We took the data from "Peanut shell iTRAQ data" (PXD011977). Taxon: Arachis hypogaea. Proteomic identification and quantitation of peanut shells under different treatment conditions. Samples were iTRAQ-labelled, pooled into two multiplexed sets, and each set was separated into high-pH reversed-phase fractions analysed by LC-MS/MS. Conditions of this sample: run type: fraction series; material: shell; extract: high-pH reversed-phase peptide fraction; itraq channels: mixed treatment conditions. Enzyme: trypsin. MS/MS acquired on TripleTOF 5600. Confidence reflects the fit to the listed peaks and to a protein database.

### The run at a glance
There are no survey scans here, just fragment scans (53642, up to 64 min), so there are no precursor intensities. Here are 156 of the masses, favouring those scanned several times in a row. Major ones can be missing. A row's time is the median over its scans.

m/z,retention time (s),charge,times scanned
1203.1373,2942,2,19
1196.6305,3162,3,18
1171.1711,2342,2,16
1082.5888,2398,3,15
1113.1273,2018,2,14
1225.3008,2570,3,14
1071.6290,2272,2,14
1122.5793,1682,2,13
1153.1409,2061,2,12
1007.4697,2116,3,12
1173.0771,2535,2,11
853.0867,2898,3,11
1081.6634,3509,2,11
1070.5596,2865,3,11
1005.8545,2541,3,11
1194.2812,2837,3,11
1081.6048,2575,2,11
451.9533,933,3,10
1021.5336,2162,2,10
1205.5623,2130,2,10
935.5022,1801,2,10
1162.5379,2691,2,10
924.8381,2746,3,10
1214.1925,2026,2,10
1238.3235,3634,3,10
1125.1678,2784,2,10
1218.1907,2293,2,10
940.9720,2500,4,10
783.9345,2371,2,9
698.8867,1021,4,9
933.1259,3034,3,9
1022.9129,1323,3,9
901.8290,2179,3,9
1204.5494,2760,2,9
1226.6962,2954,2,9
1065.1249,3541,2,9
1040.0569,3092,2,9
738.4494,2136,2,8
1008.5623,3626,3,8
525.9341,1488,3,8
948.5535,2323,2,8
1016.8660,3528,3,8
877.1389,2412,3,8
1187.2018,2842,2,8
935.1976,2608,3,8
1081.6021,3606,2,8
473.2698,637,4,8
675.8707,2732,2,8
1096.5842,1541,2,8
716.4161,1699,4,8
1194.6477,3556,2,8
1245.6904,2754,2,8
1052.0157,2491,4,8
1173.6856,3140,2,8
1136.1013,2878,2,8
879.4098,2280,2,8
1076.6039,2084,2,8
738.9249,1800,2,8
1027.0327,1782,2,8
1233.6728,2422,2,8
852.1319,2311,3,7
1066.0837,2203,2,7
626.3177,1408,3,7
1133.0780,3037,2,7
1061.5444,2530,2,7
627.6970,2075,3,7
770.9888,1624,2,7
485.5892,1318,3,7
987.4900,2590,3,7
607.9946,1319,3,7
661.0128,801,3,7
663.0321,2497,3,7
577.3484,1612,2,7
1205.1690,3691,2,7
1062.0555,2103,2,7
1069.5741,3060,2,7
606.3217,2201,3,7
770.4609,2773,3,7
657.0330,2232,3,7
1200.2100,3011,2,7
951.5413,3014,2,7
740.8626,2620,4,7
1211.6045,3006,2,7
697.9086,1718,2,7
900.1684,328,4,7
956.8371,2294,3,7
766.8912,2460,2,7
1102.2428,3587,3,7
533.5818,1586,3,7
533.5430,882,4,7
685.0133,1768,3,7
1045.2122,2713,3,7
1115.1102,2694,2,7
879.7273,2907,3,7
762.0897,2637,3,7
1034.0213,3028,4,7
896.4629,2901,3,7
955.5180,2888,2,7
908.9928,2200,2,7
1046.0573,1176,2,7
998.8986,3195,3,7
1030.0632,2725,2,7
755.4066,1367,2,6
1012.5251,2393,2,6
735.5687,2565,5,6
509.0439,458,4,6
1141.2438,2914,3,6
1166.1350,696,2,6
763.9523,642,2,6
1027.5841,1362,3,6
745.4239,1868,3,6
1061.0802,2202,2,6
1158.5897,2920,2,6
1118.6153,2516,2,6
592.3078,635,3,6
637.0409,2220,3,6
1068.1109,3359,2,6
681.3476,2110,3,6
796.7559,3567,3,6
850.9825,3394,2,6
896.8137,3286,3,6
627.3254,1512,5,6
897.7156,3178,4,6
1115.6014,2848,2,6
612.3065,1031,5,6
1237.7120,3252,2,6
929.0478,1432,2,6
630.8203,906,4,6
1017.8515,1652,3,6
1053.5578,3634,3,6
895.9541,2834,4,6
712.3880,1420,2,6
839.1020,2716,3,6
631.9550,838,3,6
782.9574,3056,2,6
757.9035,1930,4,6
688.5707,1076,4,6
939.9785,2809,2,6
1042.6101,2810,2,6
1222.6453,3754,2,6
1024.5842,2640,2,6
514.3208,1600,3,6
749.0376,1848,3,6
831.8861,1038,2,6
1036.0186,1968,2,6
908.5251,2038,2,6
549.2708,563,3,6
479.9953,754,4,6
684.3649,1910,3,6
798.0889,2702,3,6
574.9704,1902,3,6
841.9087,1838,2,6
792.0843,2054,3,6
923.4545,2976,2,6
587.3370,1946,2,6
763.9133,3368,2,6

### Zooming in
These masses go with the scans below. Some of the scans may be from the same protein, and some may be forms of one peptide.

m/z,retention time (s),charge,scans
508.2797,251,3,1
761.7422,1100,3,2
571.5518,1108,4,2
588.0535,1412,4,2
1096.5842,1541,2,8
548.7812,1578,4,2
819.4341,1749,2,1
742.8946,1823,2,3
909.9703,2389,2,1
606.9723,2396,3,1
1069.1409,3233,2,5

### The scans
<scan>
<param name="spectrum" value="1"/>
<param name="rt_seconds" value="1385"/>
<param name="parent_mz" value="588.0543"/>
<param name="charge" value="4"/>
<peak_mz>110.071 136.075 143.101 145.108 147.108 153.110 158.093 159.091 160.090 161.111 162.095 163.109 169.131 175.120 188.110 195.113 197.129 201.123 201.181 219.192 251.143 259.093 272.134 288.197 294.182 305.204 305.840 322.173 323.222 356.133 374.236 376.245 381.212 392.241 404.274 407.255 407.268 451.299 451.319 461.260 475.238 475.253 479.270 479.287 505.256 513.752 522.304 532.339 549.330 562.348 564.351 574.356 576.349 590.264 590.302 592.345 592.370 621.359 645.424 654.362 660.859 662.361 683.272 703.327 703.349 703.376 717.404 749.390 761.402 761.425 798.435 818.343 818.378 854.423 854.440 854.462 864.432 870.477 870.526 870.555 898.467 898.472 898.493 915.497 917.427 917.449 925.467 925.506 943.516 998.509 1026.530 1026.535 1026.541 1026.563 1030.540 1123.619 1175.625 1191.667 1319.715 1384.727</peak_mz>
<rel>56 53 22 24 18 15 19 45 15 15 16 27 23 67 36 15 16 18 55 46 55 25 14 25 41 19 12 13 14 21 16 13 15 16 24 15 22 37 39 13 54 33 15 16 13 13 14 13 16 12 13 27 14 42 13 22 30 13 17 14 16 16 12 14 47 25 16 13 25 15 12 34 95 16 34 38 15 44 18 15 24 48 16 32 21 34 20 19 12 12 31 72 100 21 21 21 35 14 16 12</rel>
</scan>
ID: [iTRAQ8plex]-RN[Deamidated]ANHQPPVLVDLDWNR (prob. 0.65) or [iTRAQ8plex]-RNAN[Deamidated]HQPPVLVDLDWNR (prob. 0.25) or [iTRAQ8plex]-R[Deamidated]NANHQPPVLVDLDWNR (prob. 0.10)
Fragment assignments (best match): y1 = 175.120, y3 = 475.238, y4 = 590.264, y5 = 703.349, y6 = 818.378, y7 = 917.449, y8 = 1030.540, y11^2 = 662.361, b2 = 576.349, b4 = 761.425, b4^2 = 381.212, b5 = 898.472, b6 = 1026.541, b9 = 1319.715, y1-NH3 = 158.093, y2-NH3 = 272.134, b6-NH3^2 = 505.256, int(PPV) = 294.182, int(PPVL) = 407.268, int(PPVLVD) = 621.359, H immonium = 110.071, W immonium = 159.091

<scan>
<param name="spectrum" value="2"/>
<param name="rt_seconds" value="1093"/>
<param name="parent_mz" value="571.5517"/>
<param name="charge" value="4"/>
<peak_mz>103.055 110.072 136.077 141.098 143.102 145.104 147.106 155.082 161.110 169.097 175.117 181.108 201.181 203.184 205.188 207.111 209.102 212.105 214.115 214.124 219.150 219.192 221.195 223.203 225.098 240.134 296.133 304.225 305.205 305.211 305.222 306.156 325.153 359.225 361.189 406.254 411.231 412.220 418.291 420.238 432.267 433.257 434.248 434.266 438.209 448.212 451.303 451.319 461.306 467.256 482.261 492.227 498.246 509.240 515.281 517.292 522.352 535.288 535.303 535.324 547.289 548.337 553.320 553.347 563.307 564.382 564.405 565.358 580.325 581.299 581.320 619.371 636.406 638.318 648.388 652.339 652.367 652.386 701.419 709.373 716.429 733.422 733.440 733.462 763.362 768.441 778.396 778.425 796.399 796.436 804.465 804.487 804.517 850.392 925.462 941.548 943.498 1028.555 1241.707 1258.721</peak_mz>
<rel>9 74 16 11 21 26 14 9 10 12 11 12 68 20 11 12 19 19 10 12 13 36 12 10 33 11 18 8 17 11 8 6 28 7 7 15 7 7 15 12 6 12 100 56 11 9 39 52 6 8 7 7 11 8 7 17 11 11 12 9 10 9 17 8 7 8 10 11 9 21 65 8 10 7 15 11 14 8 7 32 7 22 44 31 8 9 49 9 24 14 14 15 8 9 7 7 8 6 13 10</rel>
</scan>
ID: [iTRAQ8plex]-EFAGSFVNVSHAPNAK[iTRAQ8plex] (prob. 0.99)
Fragment assignments: y1 = 451.319, y2 = 522.352, y3 = 636.406, y4 = 733.440, y5 = 804.487, y6 = 941.548, y9 = 1241.707, b1 = 434.248, b2 = 581.320, b3 = 652.367, b4 = 709.373, b5 = 796.399, b6 = 943.498, y3-NH3 = 619.371, y4-NH3 = 716.429, b2-H2O = 563.307, b5-H2O = 778.396, b6-H2O = 925.462, a1 = 406.254, a2 = 553.320, int(SHA) = 296.133, int(HAP) = 306.156, int(FVN) = 361.189, int(NVSH) = 438.209, H immonium = 110.072, tag ion = 305.211

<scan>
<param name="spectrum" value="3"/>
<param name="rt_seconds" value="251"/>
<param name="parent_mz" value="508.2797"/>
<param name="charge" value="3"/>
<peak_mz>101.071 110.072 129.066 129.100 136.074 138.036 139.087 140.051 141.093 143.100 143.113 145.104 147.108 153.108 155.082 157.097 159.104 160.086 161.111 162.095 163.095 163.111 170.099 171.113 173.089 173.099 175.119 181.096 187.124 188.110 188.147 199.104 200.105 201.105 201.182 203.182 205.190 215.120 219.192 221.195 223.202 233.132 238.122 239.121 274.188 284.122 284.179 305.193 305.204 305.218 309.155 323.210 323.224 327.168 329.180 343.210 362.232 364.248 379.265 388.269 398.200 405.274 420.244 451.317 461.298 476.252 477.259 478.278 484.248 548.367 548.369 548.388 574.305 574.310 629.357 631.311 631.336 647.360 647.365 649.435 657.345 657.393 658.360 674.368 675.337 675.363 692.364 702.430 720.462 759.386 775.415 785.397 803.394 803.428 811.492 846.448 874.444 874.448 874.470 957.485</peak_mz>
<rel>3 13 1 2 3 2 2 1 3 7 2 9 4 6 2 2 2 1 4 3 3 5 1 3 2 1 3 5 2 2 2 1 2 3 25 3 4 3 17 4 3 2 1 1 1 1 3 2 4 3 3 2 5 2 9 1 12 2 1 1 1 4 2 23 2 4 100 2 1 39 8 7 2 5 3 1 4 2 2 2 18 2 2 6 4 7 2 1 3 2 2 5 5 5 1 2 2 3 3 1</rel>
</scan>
ID: [iTRAQ8plex]-GDPTQATPK[iTRAQ8plex] (prob. 0.99)
Fragment assignments: y1 = 451.317, y2 = 548.369, y4 = 720.462, b1 = 362.232, b2 = 477.259, b3 = 574.310, b4 = 675.363, b5 = 803.428, b6 = 874.448, b4-H2O = 657.345, b5-H2O = 785.397, b7-H2O = 957.485, a4 = 647.365, int(PTQA) = 398.200, Q immonium = 101.071

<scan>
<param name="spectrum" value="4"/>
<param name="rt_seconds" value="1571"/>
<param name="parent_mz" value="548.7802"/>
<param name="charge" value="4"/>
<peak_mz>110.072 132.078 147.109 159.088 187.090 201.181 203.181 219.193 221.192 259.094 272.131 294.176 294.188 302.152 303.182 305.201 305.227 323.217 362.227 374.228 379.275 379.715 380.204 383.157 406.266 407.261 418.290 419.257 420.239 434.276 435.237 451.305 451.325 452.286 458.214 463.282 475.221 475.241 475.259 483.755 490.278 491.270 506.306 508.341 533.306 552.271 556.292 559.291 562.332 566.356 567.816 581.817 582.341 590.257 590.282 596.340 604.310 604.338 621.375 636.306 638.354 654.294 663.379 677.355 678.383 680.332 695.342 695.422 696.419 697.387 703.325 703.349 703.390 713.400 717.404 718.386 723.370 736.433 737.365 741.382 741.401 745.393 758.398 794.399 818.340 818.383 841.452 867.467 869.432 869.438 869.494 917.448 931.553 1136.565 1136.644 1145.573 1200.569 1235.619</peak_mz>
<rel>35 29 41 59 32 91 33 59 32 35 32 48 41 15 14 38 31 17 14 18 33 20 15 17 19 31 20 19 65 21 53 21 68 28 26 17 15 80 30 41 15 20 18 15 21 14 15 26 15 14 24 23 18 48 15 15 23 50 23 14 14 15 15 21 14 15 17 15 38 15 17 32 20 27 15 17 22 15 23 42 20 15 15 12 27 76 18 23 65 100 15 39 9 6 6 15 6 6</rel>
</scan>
ID: [iTRAQ8plex]-NANHQPPVLVDLDWNR (prob. 0.99)
Fragment assignments: y3 = 475.241, y4 = 590.257, y5 = 703.349, y6 = 818.383, y7 = 917.448, b1 = 419.257, b3 = 604.338, b4 = 741.401, b5 = 869.438, b5^2 = 435.237, b6^2 = 483.755, b8^2 = 581.817, b9^2 = 638.354, b11^2 = 745.393, y2-NH3 = 272.131, y3-NH3 = 458.214, y9-H2O^2 = 556.292, b4-H2O = 723.370, a4 = 713.400, H immonium = 110.072

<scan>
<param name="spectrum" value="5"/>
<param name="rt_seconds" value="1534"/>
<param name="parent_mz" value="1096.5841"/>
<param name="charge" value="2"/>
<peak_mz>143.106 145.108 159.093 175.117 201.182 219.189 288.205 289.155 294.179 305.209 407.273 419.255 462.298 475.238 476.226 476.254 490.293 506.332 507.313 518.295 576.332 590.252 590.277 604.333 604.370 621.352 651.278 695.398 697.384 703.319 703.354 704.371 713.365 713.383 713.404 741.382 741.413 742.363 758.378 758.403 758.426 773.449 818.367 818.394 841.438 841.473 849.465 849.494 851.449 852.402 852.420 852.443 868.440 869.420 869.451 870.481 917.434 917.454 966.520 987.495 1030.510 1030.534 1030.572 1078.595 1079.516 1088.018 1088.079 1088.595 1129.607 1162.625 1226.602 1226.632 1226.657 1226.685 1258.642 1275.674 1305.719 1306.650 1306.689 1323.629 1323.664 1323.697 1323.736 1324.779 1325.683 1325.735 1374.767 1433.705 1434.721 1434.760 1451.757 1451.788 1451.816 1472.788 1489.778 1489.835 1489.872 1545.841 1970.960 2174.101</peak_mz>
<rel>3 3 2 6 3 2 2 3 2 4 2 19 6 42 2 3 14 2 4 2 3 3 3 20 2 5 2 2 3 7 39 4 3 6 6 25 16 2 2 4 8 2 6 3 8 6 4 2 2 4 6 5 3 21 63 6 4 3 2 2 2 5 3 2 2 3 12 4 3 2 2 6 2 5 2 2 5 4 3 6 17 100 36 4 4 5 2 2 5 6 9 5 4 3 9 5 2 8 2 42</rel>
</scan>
The same neutral mass as scan 4, at another charge. The peaks in common include scan 4's b1, b3, b5, y3, y5, y6 and y7.
ID: [iTRAQ8plex]-NANHQPPVLVDLDWNR (prob. 0.99)
Fragment assignments: y1 = 175.117, y3 = 475.238, y4 = 590.277, y5 = 703.354, y6 = 818.367, y7 = 917.454, y8 = 1030.534, y9 = 1129.607, y10 = 1226.657, y11 = 1323.697, y12 = 1451.757, b1 = 419.255, b2 = 490.293, b3 = 604.333, b4 = 741.382, b5 = 869.451, b6 = 966.520, b8 = 1162.625, b10 = 1374.767, b11 = 1489.778, y11-H2O = 1305.719, y11-NH3 = 1306.689, y12-NH3 = 1434.721, b5-H2O = 851.449, b5-NH3 = 852.420, b11-NH3 = 1472.788, a2 = 462.298, a3 = 576.332, precursor-NH3^2 = 1088.079, int(PPV) = 294.179, int(PPVLV) = 506.332, W immonium = 159.093

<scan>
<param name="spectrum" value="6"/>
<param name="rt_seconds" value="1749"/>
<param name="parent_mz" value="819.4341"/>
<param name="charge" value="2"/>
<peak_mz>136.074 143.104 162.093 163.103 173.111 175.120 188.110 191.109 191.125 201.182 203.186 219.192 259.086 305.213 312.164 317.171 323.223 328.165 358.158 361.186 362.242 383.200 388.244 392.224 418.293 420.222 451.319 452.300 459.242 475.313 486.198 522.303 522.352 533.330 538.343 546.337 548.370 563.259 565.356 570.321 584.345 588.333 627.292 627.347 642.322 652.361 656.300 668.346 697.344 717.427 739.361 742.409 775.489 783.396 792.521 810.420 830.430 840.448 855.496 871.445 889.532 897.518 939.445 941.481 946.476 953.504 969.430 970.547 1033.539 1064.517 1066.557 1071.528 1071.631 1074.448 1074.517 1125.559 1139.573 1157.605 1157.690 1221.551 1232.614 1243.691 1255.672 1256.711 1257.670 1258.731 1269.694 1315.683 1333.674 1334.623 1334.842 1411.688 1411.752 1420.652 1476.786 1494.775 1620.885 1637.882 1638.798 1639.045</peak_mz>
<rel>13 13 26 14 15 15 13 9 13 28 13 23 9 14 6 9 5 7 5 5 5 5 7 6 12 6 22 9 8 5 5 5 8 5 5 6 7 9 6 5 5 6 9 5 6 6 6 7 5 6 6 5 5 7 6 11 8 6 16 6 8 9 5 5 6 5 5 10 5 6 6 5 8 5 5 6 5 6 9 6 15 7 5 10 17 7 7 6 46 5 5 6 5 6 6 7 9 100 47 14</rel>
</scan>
ID: [iTRAQ8plex]-TFDDLASIAGPAR (prob. 0.90)
Fragment assignments: y1 = 175.120, y6 = 584.345, y8 = 742.409, y9 = 855.496, y10 = 970.547, y12 = 1232.614, b3 = 668.346, b4 = 783.396, y4-NH3 = 383.200, y10-NH3 = 953.504, precursor-H2O^2 = 810.420

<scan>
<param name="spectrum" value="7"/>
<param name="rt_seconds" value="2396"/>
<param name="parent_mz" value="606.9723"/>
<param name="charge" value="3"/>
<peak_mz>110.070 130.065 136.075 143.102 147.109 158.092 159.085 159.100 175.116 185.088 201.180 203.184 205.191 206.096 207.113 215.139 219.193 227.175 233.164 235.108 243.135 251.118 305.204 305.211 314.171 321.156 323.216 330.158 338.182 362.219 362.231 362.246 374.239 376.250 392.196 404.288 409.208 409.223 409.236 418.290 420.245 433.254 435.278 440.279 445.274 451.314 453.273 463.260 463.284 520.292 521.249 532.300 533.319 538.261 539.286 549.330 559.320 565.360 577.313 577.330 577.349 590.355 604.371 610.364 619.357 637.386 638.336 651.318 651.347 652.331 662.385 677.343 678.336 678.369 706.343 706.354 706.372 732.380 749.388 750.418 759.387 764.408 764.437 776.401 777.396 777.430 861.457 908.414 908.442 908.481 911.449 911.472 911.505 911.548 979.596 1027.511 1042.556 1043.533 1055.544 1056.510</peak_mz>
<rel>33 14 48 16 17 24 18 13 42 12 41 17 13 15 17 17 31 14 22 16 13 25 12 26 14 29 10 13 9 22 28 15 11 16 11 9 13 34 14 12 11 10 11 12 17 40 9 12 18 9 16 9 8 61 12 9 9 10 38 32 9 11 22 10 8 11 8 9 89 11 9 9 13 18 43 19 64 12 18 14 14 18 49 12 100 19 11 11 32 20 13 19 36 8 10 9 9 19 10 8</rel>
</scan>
ID: [iTRAQ8plex]-GTNEAMFIIEAYR (prob. 0.99)
Fragment assignments: y1 = 175.116, y2 = 338.182, y3 = 409.223, y4 = 538.261, y5 = 651.347, y6 = 764.437, y7 = 911.505, y8 = 1042.556, b1 = 362.231, b2 = 463.284, b3 = 577.330, b4 = 706.372, b5 = 777.396, b6 = 908.442, y1-NH3 = 158.092, y2-NH3 = 321.156, y3-NH3 = 392.196, b2-H2O = 445.274, b3-H2O = 559.320, b5-H2O = 759.387, a3 = 549.330, int(IEA) = 314.171, Y immonium = 136.075, tag ion = 305.211

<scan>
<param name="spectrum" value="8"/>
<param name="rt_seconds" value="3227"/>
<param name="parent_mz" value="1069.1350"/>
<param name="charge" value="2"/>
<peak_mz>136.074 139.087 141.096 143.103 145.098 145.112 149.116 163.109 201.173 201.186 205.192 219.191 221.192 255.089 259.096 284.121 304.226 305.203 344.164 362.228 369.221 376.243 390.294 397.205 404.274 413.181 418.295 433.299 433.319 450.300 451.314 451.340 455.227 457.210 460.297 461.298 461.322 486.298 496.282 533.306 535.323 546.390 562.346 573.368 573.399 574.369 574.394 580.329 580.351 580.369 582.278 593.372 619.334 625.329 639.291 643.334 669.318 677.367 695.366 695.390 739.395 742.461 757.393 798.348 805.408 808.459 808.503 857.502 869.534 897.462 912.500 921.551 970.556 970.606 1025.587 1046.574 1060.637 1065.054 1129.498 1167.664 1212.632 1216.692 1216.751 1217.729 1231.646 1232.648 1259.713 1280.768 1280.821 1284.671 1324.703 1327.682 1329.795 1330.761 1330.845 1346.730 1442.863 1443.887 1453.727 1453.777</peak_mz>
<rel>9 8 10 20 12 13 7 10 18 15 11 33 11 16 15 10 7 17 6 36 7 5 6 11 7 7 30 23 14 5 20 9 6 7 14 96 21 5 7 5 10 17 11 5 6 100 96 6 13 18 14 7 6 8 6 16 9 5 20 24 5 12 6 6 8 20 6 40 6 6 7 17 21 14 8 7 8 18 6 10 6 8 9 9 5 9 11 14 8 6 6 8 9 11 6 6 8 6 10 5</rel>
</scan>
ID: [iTRAQ8plex]-GVIPADLVFIIDEK[iTRAQ8plex] (prob. 0.99)
Fragment assignments: y1 = 451.314, y2 = 580.369, y3 = 695.390, y4 = 808.459, y5 = 921.551, y7 = 1167.664, y8 = 1280.768, b1 = 362.228, b2 = 461.298, b3 = 574.394, b5 = 742.461, b6 = 857.502, b7 = 970.606, b10 = 1329.795, b11 = 1442.863, y2-H2O = 562.346, y3-H2O = 677.367, a2 = 433.299, a3 = 546.390, precursor-NH3^2 = 1060.637, int(PAD) = 284.121, int(IPAD) = 397.205

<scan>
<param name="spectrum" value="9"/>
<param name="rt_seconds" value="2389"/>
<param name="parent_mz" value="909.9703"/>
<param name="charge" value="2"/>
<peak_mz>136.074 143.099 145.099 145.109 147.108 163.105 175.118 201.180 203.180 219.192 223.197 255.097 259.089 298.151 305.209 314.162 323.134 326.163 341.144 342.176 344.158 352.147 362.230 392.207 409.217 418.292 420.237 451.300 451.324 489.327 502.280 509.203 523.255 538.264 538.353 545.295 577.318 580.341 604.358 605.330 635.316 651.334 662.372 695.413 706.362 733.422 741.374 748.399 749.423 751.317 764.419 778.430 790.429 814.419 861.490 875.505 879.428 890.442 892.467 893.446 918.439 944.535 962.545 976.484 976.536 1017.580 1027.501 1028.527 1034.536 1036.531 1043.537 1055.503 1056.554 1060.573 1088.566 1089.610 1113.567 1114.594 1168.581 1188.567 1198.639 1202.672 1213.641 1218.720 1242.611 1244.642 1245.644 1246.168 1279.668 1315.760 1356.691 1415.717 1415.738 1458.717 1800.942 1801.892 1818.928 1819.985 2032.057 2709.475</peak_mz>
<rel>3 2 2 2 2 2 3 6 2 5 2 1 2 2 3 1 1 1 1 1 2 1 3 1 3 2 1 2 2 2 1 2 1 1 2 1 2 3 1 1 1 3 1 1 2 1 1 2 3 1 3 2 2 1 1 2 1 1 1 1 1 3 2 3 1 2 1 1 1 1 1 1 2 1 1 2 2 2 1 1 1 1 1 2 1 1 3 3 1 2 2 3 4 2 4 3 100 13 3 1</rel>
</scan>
Same neutral mass as scan 7, at another charge and at about the same time. The peaks in common include scan 7's b1, b3, b4, y1, y3, y4, y5 and y6.
ID: [iTRAQ8plex]-GTNEAMFIIEAYR (prob. 0.90)
Fragment assignments: y1 = 175.118, y3 = 409.217, y4 = 538.264, y5 = 651.334, y6 = 764.419, y9 = 1113.567, y10 = 1242.611, b1 = 362.230, b3 = 577.318, b4 = 706.362, b7 = 1055.503, b8 = 1168.581, b6-H2O = 890.442, precursor = 1818.928, Y immonium = 136.074, tag ion = 305.209

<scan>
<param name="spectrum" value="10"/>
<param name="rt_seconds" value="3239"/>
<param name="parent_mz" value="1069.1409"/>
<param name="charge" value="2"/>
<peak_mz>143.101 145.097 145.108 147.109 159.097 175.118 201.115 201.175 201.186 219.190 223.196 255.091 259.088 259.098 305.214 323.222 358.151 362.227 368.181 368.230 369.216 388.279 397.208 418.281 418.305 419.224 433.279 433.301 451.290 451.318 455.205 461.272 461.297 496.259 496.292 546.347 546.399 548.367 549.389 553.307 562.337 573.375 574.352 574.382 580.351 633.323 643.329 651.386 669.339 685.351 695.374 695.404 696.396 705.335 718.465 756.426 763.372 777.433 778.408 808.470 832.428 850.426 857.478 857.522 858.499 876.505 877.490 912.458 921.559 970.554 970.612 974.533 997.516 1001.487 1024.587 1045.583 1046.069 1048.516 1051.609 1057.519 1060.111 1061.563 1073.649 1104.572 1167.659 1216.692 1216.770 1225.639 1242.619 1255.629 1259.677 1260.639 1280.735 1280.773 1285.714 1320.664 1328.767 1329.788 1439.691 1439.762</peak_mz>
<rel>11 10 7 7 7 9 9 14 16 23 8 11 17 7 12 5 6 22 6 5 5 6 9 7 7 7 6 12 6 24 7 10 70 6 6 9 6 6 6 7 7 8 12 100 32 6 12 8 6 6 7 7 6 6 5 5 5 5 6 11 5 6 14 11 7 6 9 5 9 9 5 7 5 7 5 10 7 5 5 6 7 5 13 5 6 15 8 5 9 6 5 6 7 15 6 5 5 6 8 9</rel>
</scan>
Same precursor as scan 8 and at about the same time. The peaks in common include scan 8's b2, b3, b10, y1, y3, y4, y5 and y8.
ID: [iTRAQ8plex]-GVIPADLVFIIDEK[iTRAQ8plex] (prob. 0.99)
Fragment assignments: y1 = 451.318, y2 = 580.351, y3 = 695.374, y4 = 808.470, y5 = 921.559, y8 = 1280.773, b1 = 362.227, b2 = 461.297, b3 = 574.382, b10 = 1329.788, y2-H2O = 562.337, y6-NH3 = 1051.609, a2 = 433.301, a3 = 546.399, precursor-H2O^2 = 1060.111, int(IPAD) = 397.208, tag ion = 305.214

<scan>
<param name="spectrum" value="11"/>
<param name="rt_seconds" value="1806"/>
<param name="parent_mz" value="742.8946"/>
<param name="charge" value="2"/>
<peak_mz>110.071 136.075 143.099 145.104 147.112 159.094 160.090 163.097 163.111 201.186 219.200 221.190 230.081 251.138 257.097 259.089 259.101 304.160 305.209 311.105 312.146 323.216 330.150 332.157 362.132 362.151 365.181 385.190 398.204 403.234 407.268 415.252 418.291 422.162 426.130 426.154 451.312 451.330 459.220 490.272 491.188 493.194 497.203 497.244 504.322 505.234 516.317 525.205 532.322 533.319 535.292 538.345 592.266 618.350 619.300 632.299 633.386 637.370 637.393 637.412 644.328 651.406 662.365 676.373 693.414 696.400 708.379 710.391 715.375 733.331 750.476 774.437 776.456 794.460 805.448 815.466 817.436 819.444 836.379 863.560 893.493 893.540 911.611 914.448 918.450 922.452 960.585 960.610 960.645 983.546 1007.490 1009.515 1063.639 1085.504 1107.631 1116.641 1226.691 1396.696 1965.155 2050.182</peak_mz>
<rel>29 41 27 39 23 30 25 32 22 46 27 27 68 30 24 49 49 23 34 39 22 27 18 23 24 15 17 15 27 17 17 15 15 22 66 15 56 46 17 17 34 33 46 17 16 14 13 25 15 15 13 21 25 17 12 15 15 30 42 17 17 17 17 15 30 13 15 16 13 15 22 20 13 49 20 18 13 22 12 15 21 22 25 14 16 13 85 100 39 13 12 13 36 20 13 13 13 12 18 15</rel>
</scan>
ID: YM[Oxidation]DVPILWK[iTRAQ8plex] (prob. 0.99)
Fragment assignments: y1 = 451.312, y2 = 637.393, y3 = 750.476, y4 = 863.560, y5 = 960.610, b2 = 311.105, b3 = 426.130, b3-CH4SO = 362.132, Y immonium = 136.075, tag ion = 305.209

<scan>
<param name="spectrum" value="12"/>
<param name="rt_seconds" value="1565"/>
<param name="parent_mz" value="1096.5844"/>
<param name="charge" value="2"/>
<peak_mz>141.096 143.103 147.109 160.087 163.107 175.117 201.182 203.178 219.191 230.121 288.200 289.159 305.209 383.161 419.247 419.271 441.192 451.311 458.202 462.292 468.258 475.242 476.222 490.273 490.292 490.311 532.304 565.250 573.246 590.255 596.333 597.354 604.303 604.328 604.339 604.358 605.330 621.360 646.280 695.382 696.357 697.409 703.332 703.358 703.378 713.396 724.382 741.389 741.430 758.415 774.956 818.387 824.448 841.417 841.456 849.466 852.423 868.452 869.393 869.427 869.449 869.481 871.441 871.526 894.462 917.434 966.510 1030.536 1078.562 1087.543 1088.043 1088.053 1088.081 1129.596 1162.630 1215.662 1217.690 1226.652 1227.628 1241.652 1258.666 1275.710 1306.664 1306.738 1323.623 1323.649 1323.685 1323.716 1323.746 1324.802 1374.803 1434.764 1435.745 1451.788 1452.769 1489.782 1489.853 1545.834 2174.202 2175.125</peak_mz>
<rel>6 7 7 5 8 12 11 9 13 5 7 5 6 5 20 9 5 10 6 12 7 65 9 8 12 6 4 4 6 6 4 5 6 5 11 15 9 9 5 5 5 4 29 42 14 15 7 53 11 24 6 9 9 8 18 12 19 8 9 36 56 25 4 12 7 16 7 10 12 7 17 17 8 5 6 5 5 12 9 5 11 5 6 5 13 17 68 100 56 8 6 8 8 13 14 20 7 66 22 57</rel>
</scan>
Same precursor as scan 5. The peaks in common include scan 5's y3, y5, y7, y8, y9, y10, y11 and y12.
ID: [iTRAQ8plex]-NANHQPPVLVDLDWNR (prob. 0.99)
Fragment assignments: y1 = 175.117, y2 = 289.159, y3 = 475.242, y5 = 703.358, y6 = 818.387, y7 = 917.434, y8 = 1030.536, y9 = 1129.596, y10 = 1226.652, y11 = 1323.716, y12 = 1451.788, b1 = 419.247, b2 = 490.292, b3 = 604.339, b4 = 741.389, b5 = 869.449, b6 = 966.510, b8 = 1162.630, b9 = 1275.710, b10 = 1374.803, b11 = 1489.782, y4-NH3 = 573.246, y11-NH3 = 1306.664, y12-NH3 = 1434.764, b4-NH3 = 724.382, b5-NH3 = 852.423, b9-NH3 = 1258.666, a2 = 462.292, a4 = 713.396, a5 = 841.456, precursor-NH3^2 = 1088.053, int(PPVLVD) = 621.360

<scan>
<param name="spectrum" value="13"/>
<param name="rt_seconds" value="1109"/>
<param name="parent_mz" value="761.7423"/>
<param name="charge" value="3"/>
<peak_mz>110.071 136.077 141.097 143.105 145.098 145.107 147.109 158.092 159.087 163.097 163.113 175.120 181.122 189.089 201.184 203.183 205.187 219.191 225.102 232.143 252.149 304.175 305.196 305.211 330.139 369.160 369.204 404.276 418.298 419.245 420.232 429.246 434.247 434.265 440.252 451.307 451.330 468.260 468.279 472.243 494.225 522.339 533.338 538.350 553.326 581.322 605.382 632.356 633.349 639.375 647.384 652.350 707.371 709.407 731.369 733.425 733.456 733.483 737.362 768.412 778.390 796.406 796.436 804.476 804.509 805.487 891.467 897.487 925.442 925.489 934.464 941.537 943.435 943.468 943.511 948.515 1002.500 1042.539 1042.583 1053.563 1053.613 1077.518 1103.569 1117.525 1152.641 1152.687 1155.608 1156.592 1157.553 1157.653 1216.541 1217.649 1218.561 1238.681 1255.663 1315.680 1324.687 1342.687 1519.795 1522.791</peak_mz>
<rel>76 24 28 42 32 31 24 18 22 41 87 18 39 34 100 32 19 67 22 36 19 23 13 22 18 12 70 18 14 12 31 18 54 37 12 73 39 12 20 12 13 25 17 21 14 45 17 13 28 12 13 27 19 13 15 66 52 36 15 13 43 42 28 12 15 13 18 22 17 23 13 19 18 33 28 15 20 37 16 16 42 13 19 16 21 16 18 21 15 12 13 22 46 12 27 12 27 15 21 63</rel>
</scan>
Same neutral mass as scan 2, in a different charge state and at about the same time. The peaks in common include scan 2's b1, b2, b5, y1, y4, y5 and y6.
ID: [iTRAQ8plex]-EFAGSFVNVSHAPNAK[iTRAQ8plex] (prob. 0.99)
Fragment assignments: y1 = 451.307, y4 = 733.456, y5 = 804.476, y6 = 941.537, y15^2 = 925.489, b1 = 434.247, b2 = 581.322, b3 = 652.350, b5 = 796.406, b6 = 943.468, b7 = 1042.539, b8 = 1156.592, b9 = 1255.663, b10 = 1342.687, b5-H2O = 778.390, b10-H2O = 1324.687, b11-H2O^2 = 731.369, a2 = 553.326, a5 = 768.412, H immonium = 110.071, tag ion = 305.211

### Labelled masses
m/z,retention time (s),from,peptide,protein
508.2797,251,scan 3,[iTRAQ8plex]-GDPTQATPK[iTRAQ8plex],a variant or close relative of Tyrosinase copper-binding domain-containing protein (A0A445DRB1)
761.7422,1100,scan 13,[iTRAQ8plex]-EFAGSFVNVSHAPNAK[iTRAQ8plex],Tyrosinase copper-binding domain-containing protein (A0A445DRB1)
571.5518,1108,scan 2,[iTRAQ8plex]-EFAGSFVNVSHAPNAK[iTRAQ8plex],Tyrosinase copper-binding domain-containing protein (A0A445DRB1)
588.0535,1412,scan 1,[iTRAQ8plex]-RN[Deamidated]ANHQPPVLVDLDWNR (site uncertain),Tyrosinase copper-binding domain-containing protein (A0A445DRB1)
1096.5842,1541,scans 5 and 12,[iTRAQ8plex]-NANHQPPVLVDLDWNR,Tyrosinase copper-binding domain-containing protein (A0A445DRB1)
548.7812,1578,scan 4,[iTRAQ8plex]-NANHQPPVLVDLDWNR,Tyrosinase copper-binding domain-containing protein (A0A445DRB1)
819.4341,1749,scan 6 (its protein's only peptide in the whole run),[iTRAQ8plex]-TFDDLASIAGPAR,NB-ARC domain-containing protein (A0A444WVL8) (rests on one peptide)
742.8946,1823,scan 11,YM[Oxidation]DVPILWK[iTRAQ8plex],Tyrosinase copper-binding domain-containing protein (A0A445DRB1)
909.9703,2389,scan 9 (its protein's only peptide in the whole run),[iTRAQ8plex]-GTNEAMFIIEAYR,DUF3700 domain-containing protein (A0A445BBE0) (rests on one peptide)
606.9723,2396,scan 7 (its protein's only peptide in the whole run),[iTRAQ8plex]-GTNEAMFIIEAYR,DUF3700 domain-containing protein (A0A445BBE0) (rests on one peptide)
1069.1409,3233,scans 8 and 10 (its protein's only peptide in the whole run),[iTRAQ8plex]-GVIPADLVFIIDEK[iTRAQ8plex],J domain-containing protein (A0A445EB96) (rests on one peptide)

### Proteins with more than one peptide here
- Scans 1, 2, 3, 4, 5, 11, 12 and 13: 5 peptides of Tyrosinase copper-binding domain-containing protein (Ahy_A03g011642, A0A445DRB1) or of its close relatives.